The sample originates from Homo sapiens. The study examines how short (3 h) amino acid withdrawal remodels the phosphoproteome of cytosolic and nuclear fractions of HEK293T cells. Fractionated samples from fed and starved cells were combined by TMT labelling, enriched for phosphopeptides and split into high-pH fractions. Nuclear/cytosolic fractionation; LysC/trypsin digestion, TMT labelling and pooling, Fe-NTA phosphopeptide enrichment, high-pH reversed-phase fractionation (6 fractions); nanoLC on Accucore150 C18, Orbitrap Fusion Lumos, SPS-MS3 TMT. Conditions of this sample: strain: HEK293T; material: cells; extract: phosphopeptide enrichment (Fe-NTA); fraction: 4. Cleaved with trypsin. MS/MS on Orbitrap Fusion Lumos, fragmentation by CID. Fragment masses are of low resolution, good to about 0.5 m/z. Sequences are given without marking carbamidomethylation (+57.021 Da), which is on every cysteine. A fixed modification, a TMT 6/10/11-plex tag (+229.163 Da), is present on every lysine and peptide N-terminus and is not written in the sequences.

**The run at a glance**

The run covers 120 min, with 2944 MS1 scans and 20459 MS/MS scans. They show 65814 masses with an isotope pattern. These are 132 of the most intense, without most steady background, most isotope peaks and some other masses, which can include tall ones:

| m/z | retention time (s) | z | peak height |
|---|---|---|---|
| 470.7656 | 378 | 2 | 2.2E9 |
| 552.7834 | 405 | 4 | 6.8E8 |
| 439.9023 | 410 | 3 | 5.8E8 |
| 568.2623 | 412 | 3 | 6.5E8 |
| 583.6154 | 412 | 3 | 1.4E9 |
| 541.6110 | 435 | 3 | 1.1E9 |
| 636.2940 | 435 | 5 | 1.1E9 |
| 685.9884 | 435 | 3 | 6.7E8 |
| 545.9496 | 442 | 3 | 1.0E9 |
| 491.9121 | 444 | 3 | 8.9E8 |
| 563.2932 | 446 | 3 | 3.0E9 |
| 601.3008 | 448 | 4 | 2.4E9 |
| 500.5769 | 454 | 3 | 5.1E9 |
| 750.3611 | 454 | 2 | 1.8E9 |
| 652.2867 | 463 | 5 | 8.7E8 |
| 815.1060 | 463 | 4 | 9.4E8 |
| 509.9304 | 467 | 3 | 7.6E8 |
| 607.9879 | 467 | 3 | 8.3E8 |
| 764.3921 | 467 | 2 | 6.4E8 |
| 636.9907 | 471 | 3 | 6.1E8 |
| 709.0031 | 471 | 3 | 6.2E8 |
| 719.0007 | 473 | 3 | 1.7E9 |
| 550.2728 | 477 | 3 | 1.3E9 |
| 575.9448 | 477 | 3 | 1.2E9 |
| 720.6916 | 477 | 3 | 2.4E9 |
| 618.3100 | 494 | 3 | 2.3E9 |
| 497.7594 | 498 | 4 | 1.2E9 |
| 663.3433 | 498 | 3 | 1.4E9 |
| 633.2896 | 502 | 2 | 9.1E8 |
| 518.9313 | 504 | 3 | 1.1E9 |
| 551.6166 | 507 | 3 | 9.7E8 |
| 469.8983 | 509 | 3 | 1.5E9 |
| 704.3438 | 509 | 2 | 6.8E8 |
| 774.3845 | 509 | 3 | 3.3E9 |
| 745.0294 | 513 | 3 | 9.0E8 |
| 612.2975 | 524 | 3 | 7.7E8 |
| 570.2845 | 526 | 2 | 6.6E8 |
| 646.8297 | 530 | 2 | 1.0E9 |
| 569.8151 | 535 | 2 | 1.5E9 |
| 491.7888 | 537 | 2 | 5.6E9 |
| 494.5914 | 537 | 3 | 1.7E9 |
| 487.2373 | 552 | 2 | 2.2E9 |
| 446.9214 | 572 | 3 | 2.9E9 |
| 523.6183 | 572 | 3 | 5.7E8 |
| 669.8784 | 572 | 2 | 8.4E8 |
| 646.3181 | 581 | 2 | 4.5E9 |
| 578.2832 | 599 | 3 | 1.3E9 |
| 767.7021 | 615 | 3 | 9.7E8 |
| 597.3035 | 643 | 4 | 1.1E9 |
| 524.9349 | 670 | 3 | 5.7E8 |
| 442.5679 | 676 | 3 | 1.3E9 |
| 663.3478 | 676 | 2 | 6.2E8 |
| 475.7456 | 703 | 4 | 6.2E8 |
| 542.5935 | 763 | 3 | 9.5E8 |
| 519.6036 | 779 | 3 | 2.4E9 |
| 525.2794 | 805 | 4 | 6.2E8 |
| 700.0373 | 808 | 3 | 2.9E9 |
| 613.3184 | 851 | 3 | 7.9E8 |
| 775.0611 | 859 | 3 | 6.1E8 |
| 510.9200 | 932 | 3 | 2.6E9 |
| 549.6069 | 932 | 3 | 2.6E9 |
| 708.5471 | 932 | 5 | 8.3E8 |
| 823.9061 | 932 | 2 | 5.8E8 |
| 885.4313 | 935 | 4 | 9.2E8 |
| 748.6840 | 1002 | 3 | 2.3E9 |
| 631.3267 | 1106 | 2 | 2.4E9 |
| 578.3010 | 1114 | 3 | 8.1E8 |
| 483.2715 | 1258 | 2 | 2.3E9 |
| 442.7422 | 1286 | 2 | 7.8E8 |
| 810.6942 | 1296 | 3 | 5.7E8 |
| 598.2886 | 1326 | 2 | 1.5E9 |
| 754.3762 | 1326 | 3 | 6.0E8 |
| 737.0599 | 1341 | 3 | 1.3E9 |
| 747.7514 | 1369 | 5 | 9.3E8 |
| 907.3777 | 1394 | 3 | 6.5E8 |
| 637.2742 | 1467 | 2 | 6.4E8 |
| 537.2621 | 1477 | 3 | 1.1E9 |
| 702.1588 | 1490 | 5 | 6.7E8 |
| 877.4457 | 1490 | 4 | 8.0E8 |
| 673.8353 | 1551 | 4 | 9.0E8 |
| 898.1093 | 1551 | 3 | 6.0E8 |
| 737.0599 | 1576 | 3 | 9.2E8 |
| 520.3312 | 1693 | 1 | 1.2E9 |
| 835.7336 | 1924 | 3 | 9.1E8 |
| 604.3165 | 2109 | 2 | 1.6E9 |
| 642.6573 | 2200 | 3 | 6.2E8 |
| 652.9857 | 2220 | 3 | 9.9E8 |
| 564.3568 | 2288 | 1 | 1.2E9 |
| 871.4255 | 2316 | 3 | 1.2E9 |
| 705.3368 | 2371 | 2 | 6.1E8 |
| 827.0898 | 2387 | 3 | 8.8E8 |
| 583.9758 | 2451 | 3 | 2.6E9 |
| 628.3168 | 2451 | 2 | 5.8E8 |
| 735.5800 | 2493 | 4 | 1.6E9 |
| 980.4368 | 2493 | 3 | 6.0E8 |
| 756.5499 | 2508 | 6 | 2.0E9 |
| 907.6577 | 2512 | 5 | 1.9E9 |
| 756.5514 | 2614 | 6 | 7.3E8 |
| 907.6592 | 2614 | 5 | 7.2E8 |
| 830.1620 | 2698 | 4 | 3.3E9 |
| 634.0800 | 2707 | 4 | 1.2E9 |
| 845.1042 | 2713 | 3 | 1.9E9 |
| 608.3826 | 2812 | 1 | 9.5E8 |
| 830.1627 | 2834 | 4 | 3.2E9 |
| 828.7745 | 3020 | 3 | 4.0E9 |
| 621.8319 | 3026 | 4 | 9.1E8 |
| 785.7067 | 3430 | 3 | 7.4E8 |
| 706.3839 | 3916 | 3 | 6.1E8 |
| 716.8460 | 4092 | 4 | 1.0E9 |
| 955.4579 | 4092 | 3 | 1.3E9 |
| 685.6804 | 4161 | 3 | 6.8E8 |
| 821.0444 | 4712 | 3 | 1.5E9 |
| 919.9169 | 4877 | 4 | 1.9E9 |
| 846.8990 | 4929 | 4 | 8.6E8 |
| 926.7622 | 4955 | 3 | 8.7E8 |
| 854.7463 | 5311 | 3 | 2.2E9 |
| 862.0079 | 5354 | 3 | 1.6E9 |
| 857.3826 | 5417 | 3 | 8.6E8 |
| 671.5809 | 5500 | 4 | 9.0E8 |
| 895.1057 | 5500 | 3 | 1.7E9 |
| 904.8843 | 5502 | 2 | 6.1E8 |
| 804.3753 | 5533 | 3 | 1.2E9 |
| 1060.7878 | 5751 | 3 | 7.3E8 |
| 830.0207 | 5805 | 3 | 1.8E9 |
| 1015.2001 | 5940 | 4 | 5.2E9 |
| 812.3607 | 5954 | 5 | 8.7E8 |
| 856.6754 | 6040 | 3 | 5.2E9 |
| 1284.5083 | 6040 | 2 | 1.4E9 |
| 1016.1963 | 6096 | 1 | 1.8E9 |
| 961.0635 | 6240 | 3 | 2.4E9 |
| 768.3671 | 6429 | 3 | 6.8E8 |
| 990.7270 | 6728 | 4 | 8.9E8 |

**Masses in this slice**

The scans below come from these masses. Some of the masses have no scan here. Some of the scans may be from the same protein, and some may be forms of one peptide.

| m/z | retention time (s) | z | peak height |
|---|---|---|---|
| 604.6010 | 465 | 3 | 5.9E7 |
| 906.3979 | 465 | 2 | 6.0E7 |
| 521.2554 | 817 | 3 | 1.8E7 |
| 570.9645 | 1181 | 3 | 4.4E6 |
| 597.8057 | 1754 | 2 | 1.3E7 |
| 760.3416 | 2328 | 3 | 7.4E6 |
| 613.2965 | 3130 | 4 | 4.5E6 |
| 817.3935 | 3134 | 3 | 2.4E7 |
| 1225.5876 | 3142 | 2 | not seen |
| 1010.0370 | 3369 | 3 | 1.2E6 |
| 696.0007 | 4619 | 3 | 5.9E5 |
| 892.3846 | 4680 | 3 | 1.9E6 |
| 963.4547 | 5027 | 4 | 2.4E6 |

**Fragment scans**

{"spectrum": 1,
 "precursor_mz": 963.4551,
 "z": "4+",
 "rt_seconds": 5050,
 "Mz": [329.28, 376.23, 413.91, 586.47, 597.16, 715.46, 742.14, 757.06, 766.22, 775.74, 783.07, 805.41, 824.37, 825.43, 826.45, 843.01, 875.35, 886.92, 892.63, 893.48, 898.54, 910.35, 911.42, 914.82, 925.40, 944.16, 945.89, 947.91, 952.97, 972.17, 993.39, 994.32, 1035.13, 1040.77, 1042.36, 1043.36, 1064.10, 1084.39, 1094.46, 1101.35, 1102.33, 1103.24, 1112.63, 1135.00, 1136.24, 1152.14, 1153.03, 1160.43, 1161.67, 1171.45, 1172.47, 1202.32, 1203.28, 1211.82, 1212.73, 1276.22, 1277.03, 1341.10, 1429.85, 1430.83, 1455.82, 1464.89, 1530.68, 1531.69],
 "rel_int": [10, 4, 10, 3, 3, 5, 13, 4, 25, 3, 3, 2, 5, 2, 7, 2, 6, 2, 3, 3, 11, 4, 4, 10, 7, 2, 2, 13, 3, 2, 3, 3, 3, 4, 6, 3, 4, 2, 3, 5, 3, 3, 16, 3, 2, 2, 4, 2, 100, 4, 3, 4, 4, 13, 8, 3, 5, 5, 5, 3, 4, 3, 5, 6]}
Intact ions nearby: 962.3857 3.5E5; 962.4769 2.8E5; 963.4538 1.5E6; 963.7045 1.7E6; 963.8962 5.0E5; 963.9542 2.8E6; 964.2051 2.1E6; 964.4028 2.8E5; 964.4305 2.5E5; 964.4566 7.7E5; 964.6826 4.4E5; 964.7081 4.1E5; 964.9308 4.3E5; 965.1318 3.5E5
Top hit: VPPDGESMEEETPGSSVESLDASVQAS[Phospho]PPQQK
Certainty: moderate
Other candidates: VPPDGESMEEETPGSSVES[Phospho]LDASVQASPPQQK - very weak; VPPDGESMEEETPGSS[Phospho]VESLDASVQASPPQQK - very weak
The site of the modification is ambiguous.
Identified fragments for the first candidate: b1 at 329.28, y1 at 376.23, y5++ at 413.91, b12++ at 766.22, b6 at 824.37, b6 13C at 825.43, y5 at 826.45, b7-H2O at 893.48, y15-H3PO4++ at 898.54, y16-H3PO4++ or y15++ at 947.91, y6 at 993.39, y17++ at 1040.77, b8 at 1042.36, b8 13C at 1043.36, y8-H3PO4 at 1094.46, y19++ at 1112.63, b9 at 1171.45, b9 13C at 1172.47, y21++ at 1211.82, y22++ at 1276.22, b12 at 1530.68, b12 13C at 1531.69

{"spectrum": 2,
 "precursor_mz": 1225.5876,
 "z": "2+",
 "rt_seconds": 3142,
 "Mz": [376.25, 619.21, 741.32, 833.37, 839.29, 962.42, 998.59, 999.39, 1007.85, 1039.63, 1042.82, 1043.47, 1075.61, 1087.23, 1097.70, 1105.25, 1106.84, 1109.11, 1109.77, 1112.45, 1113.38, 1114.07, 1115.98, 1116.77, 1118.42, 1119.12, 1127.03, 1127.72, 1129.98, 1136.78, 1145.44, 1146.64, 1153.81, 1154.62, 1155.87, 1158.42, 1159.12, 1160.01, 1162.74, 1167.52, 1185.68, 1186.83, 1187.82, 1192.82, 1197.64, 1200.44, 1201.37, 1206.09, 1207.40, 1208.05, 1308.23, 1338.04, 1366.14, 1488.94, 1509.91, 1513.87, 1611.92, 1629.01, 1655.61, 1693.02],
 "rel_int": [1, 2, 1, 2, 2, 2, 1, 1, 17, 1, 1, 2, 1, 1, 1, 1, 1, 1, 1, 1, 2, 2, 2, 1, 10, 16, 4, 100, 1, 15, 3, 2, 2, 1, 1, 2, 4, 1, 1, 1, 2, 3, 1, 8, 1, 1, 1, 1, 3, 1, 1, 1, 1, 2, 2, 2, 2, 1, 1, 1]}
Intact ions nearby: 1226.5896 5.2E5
Top hit: AS[Phospho]QSRPNSS[Phospho]ALETLGGEK
Certainty: very weak
Other candidates: AS[Phospho]QSRPNS[Phospho]SALETLGGEK - very weak; ASQS[Phospho]RPNSS[Phospho]ALETLGGEK - very weak; ASQS[Phospho]RPNS[Phospho]SALETLGGEK - very weak
The site of the modification is ambiguous.
Identified fragments for the first candidate: b5-H3PO4 at 741.32, y6 at 833.37, b5 at 839.29, b8-H3PO4 at 1039.63, y13-H3PO4 at 1513.87, y13 at 1611.92

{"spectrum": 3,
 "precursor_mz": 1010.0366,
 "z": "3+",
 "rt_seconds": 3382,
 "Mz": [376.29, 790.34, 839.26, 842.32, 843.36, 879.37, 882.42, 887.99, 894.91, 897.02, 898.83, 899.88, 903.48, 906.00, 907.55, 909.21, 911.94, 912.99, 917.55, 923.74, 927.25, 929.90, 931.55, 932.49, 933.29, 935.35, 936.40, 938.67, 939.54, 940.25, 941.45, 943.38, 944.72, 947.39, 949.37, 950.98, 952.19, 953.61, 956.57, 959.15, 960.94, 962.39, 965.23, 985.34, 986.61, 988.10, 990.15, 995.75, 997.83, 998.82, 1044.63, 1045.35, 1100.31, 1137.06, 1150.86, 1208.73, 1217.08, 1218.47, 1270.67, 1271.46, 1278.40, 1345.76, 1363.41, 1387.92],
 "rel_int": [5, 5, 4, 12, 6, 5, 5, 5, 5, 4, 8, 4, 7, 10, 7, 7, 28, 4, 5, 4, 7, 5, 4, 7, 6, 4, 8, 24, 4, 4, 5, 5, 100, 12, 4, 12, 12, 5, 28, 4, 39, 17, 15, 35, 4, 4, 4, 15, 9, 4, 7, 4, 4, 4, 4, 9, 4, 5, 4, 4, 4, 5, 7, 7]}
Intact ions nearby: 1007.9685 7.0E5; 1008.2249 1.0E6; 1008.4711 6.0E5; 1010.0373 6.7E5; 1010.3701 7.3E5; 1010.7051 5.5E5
Top hit: no reliable match

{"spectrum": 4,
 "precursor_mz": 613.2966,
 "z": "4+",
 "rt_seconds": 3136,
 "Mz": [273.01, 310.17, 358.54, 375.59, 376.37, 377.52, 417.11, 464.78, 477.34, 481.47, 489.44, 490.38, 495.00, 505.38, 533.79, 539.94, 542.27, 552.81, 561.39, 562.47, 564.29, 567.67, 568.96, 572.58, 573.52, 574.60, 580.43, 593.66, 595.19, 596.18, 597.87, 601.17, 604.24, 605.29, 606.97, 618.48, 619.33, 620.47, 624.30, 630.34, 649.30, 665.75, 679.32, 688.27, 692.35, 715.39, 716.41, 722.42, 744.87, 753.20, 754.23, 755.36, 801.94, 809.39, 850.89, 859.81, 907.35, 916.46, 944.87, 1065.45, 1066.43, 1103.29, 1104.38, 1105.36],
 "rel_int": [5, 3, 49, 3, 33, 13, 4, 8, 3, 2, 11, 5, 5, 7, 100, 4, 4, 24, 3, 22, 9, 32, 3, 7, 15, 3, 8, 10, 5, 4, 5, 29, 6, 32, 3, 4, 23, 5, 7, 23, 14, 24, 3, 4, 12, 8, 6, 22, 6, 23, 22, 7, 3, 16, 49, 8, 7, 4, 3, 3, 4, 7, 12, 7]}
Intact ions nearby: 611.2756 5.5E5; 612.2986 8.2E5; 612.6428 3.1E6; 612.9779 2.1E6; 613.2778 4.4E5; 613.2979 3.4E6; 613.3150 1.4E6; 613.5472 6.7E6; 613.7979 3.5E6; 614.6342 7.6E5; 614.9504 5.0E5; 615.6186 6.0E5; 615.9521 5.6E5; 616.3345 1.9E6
Top hit: ASQSRPNS[Phospho]S[Phospho]ALETLGGEK
Certainty: very weak
Other candidates: AS[Phospho]QSRPNSS[Phospho]ALETLGGEK - very weak; ASQS[Phospho]RPNSS[Phospho]ALETLGGEK - very weak; AS[Phospho]QSRPNS[Phospho]SALETLGGEK - very weak
The site of the modification is ambiguous.
Identified fragments for the first candidate: y1 at 376.37, y2 at 505.38, y3 at 562.47, y4 at 619.33, y4 13C at 620.47, y5-NH3 at 715.39, b11++ at 744.87, b12++ at 809.39, b13-H2O++ at 850.89, b13++ at 859.81

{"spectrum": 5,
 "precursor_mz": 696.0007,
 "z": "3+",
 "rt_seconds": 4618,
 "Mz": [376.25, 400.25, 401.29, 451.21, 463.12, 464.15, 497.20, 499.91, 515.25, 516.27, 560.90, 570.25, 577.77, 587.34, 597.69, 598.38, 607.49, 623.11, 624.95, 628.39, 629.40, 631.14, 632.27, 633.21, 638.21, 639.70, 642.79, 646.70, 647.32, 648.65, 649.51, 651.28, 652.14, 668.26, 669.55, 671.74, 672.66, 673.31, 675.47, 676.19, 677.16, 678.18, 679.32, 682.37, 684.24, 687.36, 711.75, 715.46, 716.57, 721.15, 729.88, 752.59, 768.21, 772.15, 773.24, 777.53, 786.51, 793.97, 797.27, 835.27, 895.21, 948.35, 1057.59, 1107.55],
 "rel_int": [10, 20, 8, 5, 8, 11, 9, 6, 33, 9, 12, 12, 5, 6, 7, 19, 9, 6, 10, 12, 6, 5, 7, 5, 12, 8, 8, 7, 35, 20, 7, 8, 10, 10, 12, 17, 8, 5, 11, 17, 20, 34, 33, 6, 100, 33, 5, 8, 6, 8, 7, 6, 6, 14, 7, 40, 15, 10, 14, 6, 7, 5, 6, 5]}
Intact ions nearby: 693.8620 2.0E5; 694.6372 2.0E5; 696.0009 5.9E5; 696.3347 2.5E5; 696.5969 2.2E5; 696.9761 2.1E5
Top hit: SS[Phospho]LAETLDSTGSLDPQR
Certainty: weak
Other candidates: S[Phospho]SLAETLDSTGSLDPQR - very weak
The site of the modification is ambiguous.
Identified fragments for the first candidate: y3 at 400.25, y4-H2O at 497.20, y4 at 515.25, y4 13C at 516.27, b4-H3PO4 at 570.25, b9-H2O++ at 598.38, b9++ at 607.49, y5 at 628.39, y5 13C at 629.40, b4 at 668.26, y6 at 715.46, b12++ at 729.88, y7 at 772.15, y7 13C at 773.24, b13-H2O++ at 777.53, b13++ at 786.51, b5 at 797.27

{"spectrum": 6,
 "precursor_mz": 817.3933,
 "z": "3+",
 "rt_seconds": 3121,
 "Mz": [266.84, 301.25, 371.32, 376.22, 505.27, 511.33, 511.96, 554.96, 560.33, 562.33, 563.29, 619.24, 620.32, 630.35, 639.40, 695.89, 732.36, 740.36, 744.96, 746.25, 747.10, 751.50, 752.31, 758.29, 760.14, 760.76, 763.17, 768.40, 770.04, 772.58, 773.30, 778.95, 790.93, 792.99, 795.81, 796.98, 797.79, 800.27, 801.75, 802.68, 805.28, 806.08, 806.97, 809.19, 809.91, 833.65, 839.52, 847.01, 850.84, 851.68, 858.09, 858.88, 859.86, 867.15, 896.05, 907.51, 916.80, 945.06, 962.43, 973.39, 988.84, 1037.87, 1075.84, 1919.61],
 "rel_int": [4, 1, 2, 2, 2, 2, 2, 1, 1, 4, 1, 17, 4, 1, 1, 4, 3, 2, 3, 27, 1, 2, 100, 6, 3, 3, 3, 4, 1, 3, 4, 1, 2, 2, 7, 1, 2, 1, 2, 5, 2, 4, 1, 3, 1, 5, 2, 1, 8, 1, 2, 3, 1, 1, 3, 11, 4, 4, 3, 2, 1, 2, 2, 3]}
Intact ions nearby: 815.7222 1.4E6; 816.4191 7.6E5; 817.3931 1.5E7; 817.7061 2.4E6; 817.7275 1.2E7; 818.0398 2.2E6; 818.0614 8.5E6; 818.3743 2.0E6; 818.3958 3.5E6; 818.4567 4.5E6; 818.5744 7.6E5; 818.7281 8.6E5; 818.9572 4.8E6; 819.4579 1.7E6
Top hit: AS[Phospho]QSRPNS[Phospho]SALETLGGEK
Certainty: weak
Other candidates: ASQS[Phospho]RPNS[Phospho]SALETLGGEK - very weak; AS[Phospho]QS[Phospho]RPNSSALETLGGEK - very weak; AS[Phospho]QSRPNSS[Phospho]ALETLGGEK - very weak
The site of the modification is ambiguous.
Identified fragments for the first candidate: b5-H3PO4++ at 371.32, y3 at 562.33, y3 13C at 563.29, y4 at 619.24, y4 13C at 620.32, b11-H3PO4++ at 695.89, y5 at 732.36, b11++ at 744.96, y12++ at 758.29, b12-H3PO4++ at 760.76, b12++ at 809.19, y6 at 833.65, b5 at 839.52, b13-H2O++ at 850.84, b15-H3PO4++ at 896.05, b14-H2O++ at 907.51, b15++ at 945.06, y7 at 962.43, b17++ at 1037.87

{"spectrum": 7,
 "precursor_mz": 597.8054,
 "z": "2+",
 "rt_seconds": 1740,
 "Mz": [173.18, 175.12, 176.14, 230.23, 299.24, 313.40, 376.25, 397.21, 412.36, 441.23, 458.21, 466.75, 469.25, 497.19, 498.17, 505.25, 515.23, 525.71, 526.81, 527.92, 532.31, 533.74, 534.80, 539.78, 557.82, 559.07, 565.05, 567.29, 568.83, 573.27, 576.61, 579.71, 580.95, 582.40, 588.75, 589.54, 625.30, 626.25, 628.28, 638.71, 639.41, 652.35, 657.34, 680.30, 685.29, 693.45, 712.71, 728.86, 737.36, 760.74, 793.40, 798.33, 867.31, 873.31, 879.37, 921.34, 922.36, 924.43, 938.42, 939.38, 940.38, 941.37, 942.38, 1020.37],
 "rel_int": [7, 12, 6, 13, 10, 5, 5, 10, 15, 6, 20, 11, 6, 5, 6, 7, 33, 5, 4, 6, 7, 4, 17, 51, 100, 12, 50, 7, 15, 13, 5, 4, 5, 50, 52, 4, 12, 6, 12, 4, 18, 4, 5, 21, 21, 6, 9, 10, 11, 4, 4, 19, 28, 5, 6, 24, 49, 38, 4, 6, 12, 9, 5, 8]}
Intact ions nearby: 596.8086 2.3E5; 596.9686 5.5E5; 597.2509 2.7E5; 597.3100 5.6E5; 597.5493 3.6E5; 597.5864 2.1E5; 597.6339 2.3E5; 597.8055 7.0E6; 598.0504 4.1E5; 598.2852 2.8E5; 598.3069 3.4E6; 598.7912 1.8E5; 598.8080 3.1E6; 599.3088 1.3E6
Top hit: S[Phospho]LGLGPGER
Certainty: very strong
Other candidates: none
Identified fragments: y1 at 175.12, b1 at 397.21, b2-H3PO4 at 412.36, y4-NH3 at 441.23, y4 at 458.21, b3-H3PO4 at 469.25, y5-H2O at 497.19, y5-NH3 at 498.17, y5 at 515.23, b3 at 567.29, b4-H3PO4 at 582.40, p-H2O++ at 588.75, y6 at 628.28, b5-H3PO4 at 639.41, a4 at 652.35, b4 at 680.30, y7 at 685.29, b5 at 737.36, b7-H3PO4 at 793.40, y8 at 798.33, b7-H2O at 873.31, b8-H3PO4 at 922.36, b8 at 1020.37

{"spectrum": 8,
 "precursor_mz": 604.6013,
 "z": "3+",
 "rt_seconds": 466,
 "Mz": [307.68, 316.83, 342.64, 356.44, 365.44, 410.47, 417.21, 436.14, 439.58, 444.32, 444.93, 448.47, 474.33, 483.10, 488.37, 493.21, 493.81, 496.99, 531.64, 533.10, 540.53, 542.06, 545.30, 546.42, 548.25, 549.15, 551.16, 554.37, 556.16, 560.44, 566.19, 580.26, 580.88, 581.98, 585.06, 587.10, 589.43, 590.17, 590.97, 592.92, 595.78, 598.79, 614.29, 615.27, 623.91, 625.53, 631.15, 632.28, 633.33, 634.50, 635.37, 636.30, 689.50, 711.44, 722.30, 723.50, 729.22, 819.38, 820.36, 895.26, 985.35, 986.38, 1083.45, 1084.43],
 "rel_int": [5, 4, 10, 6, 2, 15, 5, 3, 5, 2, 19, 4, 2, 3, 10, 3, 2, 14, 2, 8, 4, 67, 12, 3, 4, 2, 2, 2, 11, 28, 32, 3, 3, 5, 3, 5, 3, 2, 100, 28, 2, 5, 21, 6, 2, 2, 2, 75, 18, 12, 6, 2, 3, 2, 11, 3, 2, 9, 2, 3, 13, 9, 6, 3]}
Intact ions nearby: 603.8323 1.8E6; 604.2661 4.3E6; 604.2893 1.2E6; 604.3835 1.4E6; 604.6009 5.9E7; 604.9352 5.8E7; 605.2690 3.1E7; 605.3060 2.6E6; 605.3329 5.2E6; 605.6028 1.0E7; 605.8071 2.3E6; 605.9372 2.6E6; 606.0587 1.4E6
Top hit: NSNSPPS[Phospho]PSSMNQR
Certainty: very strong
Other candidates: none
Identified fragments: y7++ at 410.47, y3 at 417.21, y8-H3PO4++ at 444.93, b7-H3PO4++ at 448.47, b7-H2O++ at 488.37, y9-H3PO4++ at 493.21, b8-H3PO4++ at 496.99, y9++ or y10-H3PO4++ at 542.06, b3 at 545.30, b3 13C at 546.42, y4 at 548.25, y4 13C at 549.15, b9-H2O++ at 580.26, b9++ at 589.43, y10++ at 590.97, b4-H2O at 614.29, b4 at 632.28, b4 13C at 633.33, y6 at 722.30, y7 at 819.38, y7 13C at 820.36, y9 at 1083.45, y9 13C at 1084.43

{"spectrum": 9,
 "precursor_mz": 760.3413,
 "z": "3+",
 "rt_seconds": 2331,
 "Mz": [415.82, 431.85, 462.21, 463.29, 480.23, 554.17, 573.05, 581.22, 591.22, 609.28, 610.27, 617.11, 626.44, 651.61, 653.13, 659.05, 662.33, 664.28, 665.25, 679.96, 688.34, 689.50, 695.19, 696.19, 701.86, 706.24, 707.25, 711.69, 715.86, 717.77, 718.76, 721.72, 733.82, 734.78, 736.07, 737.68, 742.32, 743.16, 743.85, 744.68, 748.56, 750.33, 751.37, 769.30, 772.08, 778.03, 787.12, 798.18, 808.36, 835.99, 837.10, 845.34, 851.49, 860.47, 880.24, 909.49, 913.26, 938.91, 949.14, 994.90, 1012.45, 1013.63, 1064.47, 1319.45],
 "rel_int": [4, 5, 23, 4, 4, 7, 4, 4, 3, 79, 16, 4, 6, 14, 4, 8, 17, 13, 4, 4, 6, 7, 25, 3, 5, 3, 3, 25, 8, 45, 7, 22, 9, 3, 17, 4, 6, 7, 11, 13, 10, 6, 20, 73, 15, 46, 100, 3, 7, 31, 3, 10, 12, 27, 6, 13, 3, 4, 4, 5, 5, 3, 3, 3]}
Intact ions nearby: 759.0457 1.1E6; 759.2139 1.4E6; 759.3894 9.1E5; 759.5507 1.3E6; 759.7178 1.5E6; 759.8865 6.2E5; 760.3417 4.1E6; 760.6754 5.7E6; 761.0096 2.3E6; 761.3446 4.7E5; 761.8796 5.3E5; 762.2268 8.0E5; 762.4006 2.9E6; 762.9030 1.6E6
Top hit: YSEPRPWSS[Phospho]TDSDSSLR
Certainty: moderate
Other candidates: YSEPRPWS[Phospho]STDSDSSLR - very weak
The site of the modification is ambiguous.
Identified fragments for the first candidate: y4 at 462.21, y4 13C at 463.29, b2 at 480.23, a3 at 581.22, b3-H2O at 591.22, b3 at 609.28, b3 13C at 610.27, b9-H3PO4++ or y11-H2O++ at 651.61, y6 at 664.28, y6 13C at 665.25, b4-H2O at 688.34, b10-H3PO4++ at 701.86, b4 at 706.24, y13++ or y14-H3PO4++ at 787.12, b11++ at 808.36, y14++ at 835.99, b5-NH3 at 845.34, y15-H3PO4++ at 851.49, b13-H3PO4++ at 860.47, y8 at 880.24, b13++ at 909.49, y12-H3PO4 at 1319.45

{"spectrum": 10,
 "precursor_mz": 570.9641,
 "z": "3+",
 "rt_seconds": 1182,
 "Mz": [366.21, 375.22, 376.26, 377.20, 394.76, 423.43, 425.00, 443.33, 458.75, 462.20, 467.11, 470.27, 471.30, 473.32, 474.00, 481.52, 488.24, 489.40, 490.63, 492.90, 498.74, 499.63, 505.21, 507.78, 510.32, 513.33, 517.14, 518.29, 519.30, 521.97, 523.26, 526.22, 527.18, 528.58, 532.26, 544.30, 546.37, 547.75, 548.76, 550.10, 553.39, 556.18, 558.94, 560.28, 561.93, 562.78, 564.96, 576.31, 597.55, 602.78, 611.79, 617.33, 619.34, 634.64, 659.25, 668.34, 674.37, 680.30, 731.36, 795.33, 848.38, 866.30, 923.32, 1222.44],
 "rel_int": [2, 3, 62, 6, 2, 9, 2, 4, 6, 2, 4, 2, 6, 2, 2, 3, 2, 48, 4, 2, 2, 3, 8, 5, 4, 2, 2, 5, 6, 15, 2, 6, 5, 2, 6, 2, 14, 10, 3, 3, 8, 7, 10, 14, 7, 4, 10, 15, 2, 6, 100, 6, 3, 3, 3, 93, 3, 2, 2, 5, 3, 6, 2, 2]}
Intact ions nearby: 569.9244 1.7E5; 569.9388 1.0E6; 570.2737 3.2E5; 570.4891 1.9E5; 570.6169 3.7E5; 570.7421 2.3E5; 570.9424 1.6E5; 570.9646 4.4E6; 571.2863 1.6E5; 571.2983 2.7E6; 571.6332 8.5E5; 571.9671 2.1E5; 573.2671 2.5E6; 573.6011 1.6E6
Top hit: ATS[Phospho]PEAGGGGGALK
Certainty: moderate
Other candidates: AT[Phospho]SPEAGGGGGALK - very weak
The site of the modification is ambiguous.
Identified fragments for the first candidate: y6++ at 366.21, y1 at 376.26, y1 13C at 377.20, y7++ at 394.76, y8++ at 423.43, y9++ at 458.75, y2 at 489.40, b9++ at 519.30, y10++ at 523.26, b10++ at 547.75, y3 at 560.28, p-H2O+++ at 564.96, b11++ at 576.31, b12++ at 611.79, y4 at 617.33, b13-H3PO4++ at 619.34, b13-H2O++ at 659.25, b13++ at 668.34, y5 at 674.37, y6 at 731.36, b5 at 795.33, b6-H2O at 848.38, b6 at 866.30, b7 at 923.32, b12 at 1222.44

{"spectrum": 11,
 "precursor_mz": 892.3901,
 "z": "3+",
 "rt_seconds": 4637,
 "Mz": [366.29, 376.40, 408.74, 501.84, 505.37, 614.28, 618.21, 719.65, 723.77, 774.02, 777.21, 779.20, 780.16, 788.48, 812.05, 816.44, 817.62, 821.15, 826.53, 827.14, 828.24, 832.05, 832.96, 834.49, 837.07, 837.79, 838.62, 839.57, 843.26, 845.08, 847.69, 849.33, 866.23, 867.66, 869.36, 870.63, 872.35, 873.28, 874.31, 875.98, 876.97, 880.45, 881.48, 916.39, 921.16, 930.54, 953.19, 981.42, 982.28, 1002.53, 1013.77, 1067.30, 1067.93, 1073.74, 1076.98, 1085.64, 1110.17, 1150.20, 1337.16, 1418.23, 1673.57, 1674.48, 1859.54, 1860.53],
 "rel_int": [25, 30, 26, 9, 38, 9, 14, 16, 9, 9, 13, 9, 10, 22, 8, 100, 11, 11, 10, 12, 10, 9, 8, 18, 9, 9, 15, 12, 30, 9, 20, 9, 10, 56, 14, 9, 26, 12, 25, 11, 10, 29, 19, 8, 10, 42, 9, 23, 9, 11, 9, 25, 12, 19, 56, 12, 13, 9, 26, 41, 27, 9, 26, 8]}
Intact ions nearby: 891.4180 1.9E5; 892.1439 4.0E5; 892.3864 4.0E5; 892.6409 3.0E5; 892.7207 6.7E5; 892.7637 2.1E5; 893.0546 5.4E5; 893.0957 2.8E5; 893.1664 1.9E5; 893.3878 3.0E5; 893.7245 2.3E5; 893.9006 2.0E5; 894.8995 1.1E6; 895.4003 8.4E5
Top hit: no reliable match

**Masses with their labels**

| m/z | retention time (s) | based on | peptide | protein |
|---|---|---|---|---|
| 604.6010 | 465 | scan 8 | NSNSPPS[Phospho]PSSMNQR | IRF2BP2 |
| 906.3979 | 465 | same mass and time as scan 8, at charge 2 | NSNSPPS[Phospho]PSSMNQR | IRF2BP2 |
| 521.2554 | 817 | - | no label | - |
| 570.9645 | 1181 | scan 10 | ATS[Phospho]PEAGGGGGALK (site uncertain) | MAP3K1 |
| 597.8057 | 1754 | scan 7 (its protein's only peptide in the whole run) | S[Phospho]LGLGPGER | SRBD1 (rests on one peptide) |
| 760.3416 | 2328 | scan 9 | YSEPRPWSS[Phospho]TDSDSSLR (site uncertain) | R3HDM1 |
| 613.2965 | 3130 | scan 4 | ASQSRPNS[Phospho]S[Phospho]ALETLGGEK (only a guess) | STK10, if the peptide is right |
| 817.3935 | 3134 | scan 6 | AS[Phospho]QSRPNS[Phospho]SALETLGGEK (site uncertain) | STK10 |
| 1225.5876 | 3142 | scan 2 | AS[Phospho]QSRPNSS[Phospho]ALETLGGEK (site uncertain) | STK10 |
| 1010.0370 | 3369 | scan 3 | no label | - |
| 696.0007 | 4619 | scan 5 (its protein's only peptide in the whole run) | SS[Phospho]LAETLDSTGSLDPQR (site uncertain) | SLC23A2 (rests on one peptide) |
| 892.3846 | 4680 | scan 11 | no label | - |
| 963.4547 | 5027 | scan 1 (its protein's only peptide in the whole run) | VPPDGESMEEETPGSSVESLDASVQAS[Phospho]PPQQK (site uncertain) | PDE4DIP (or a close relative) (rests on one peptide) |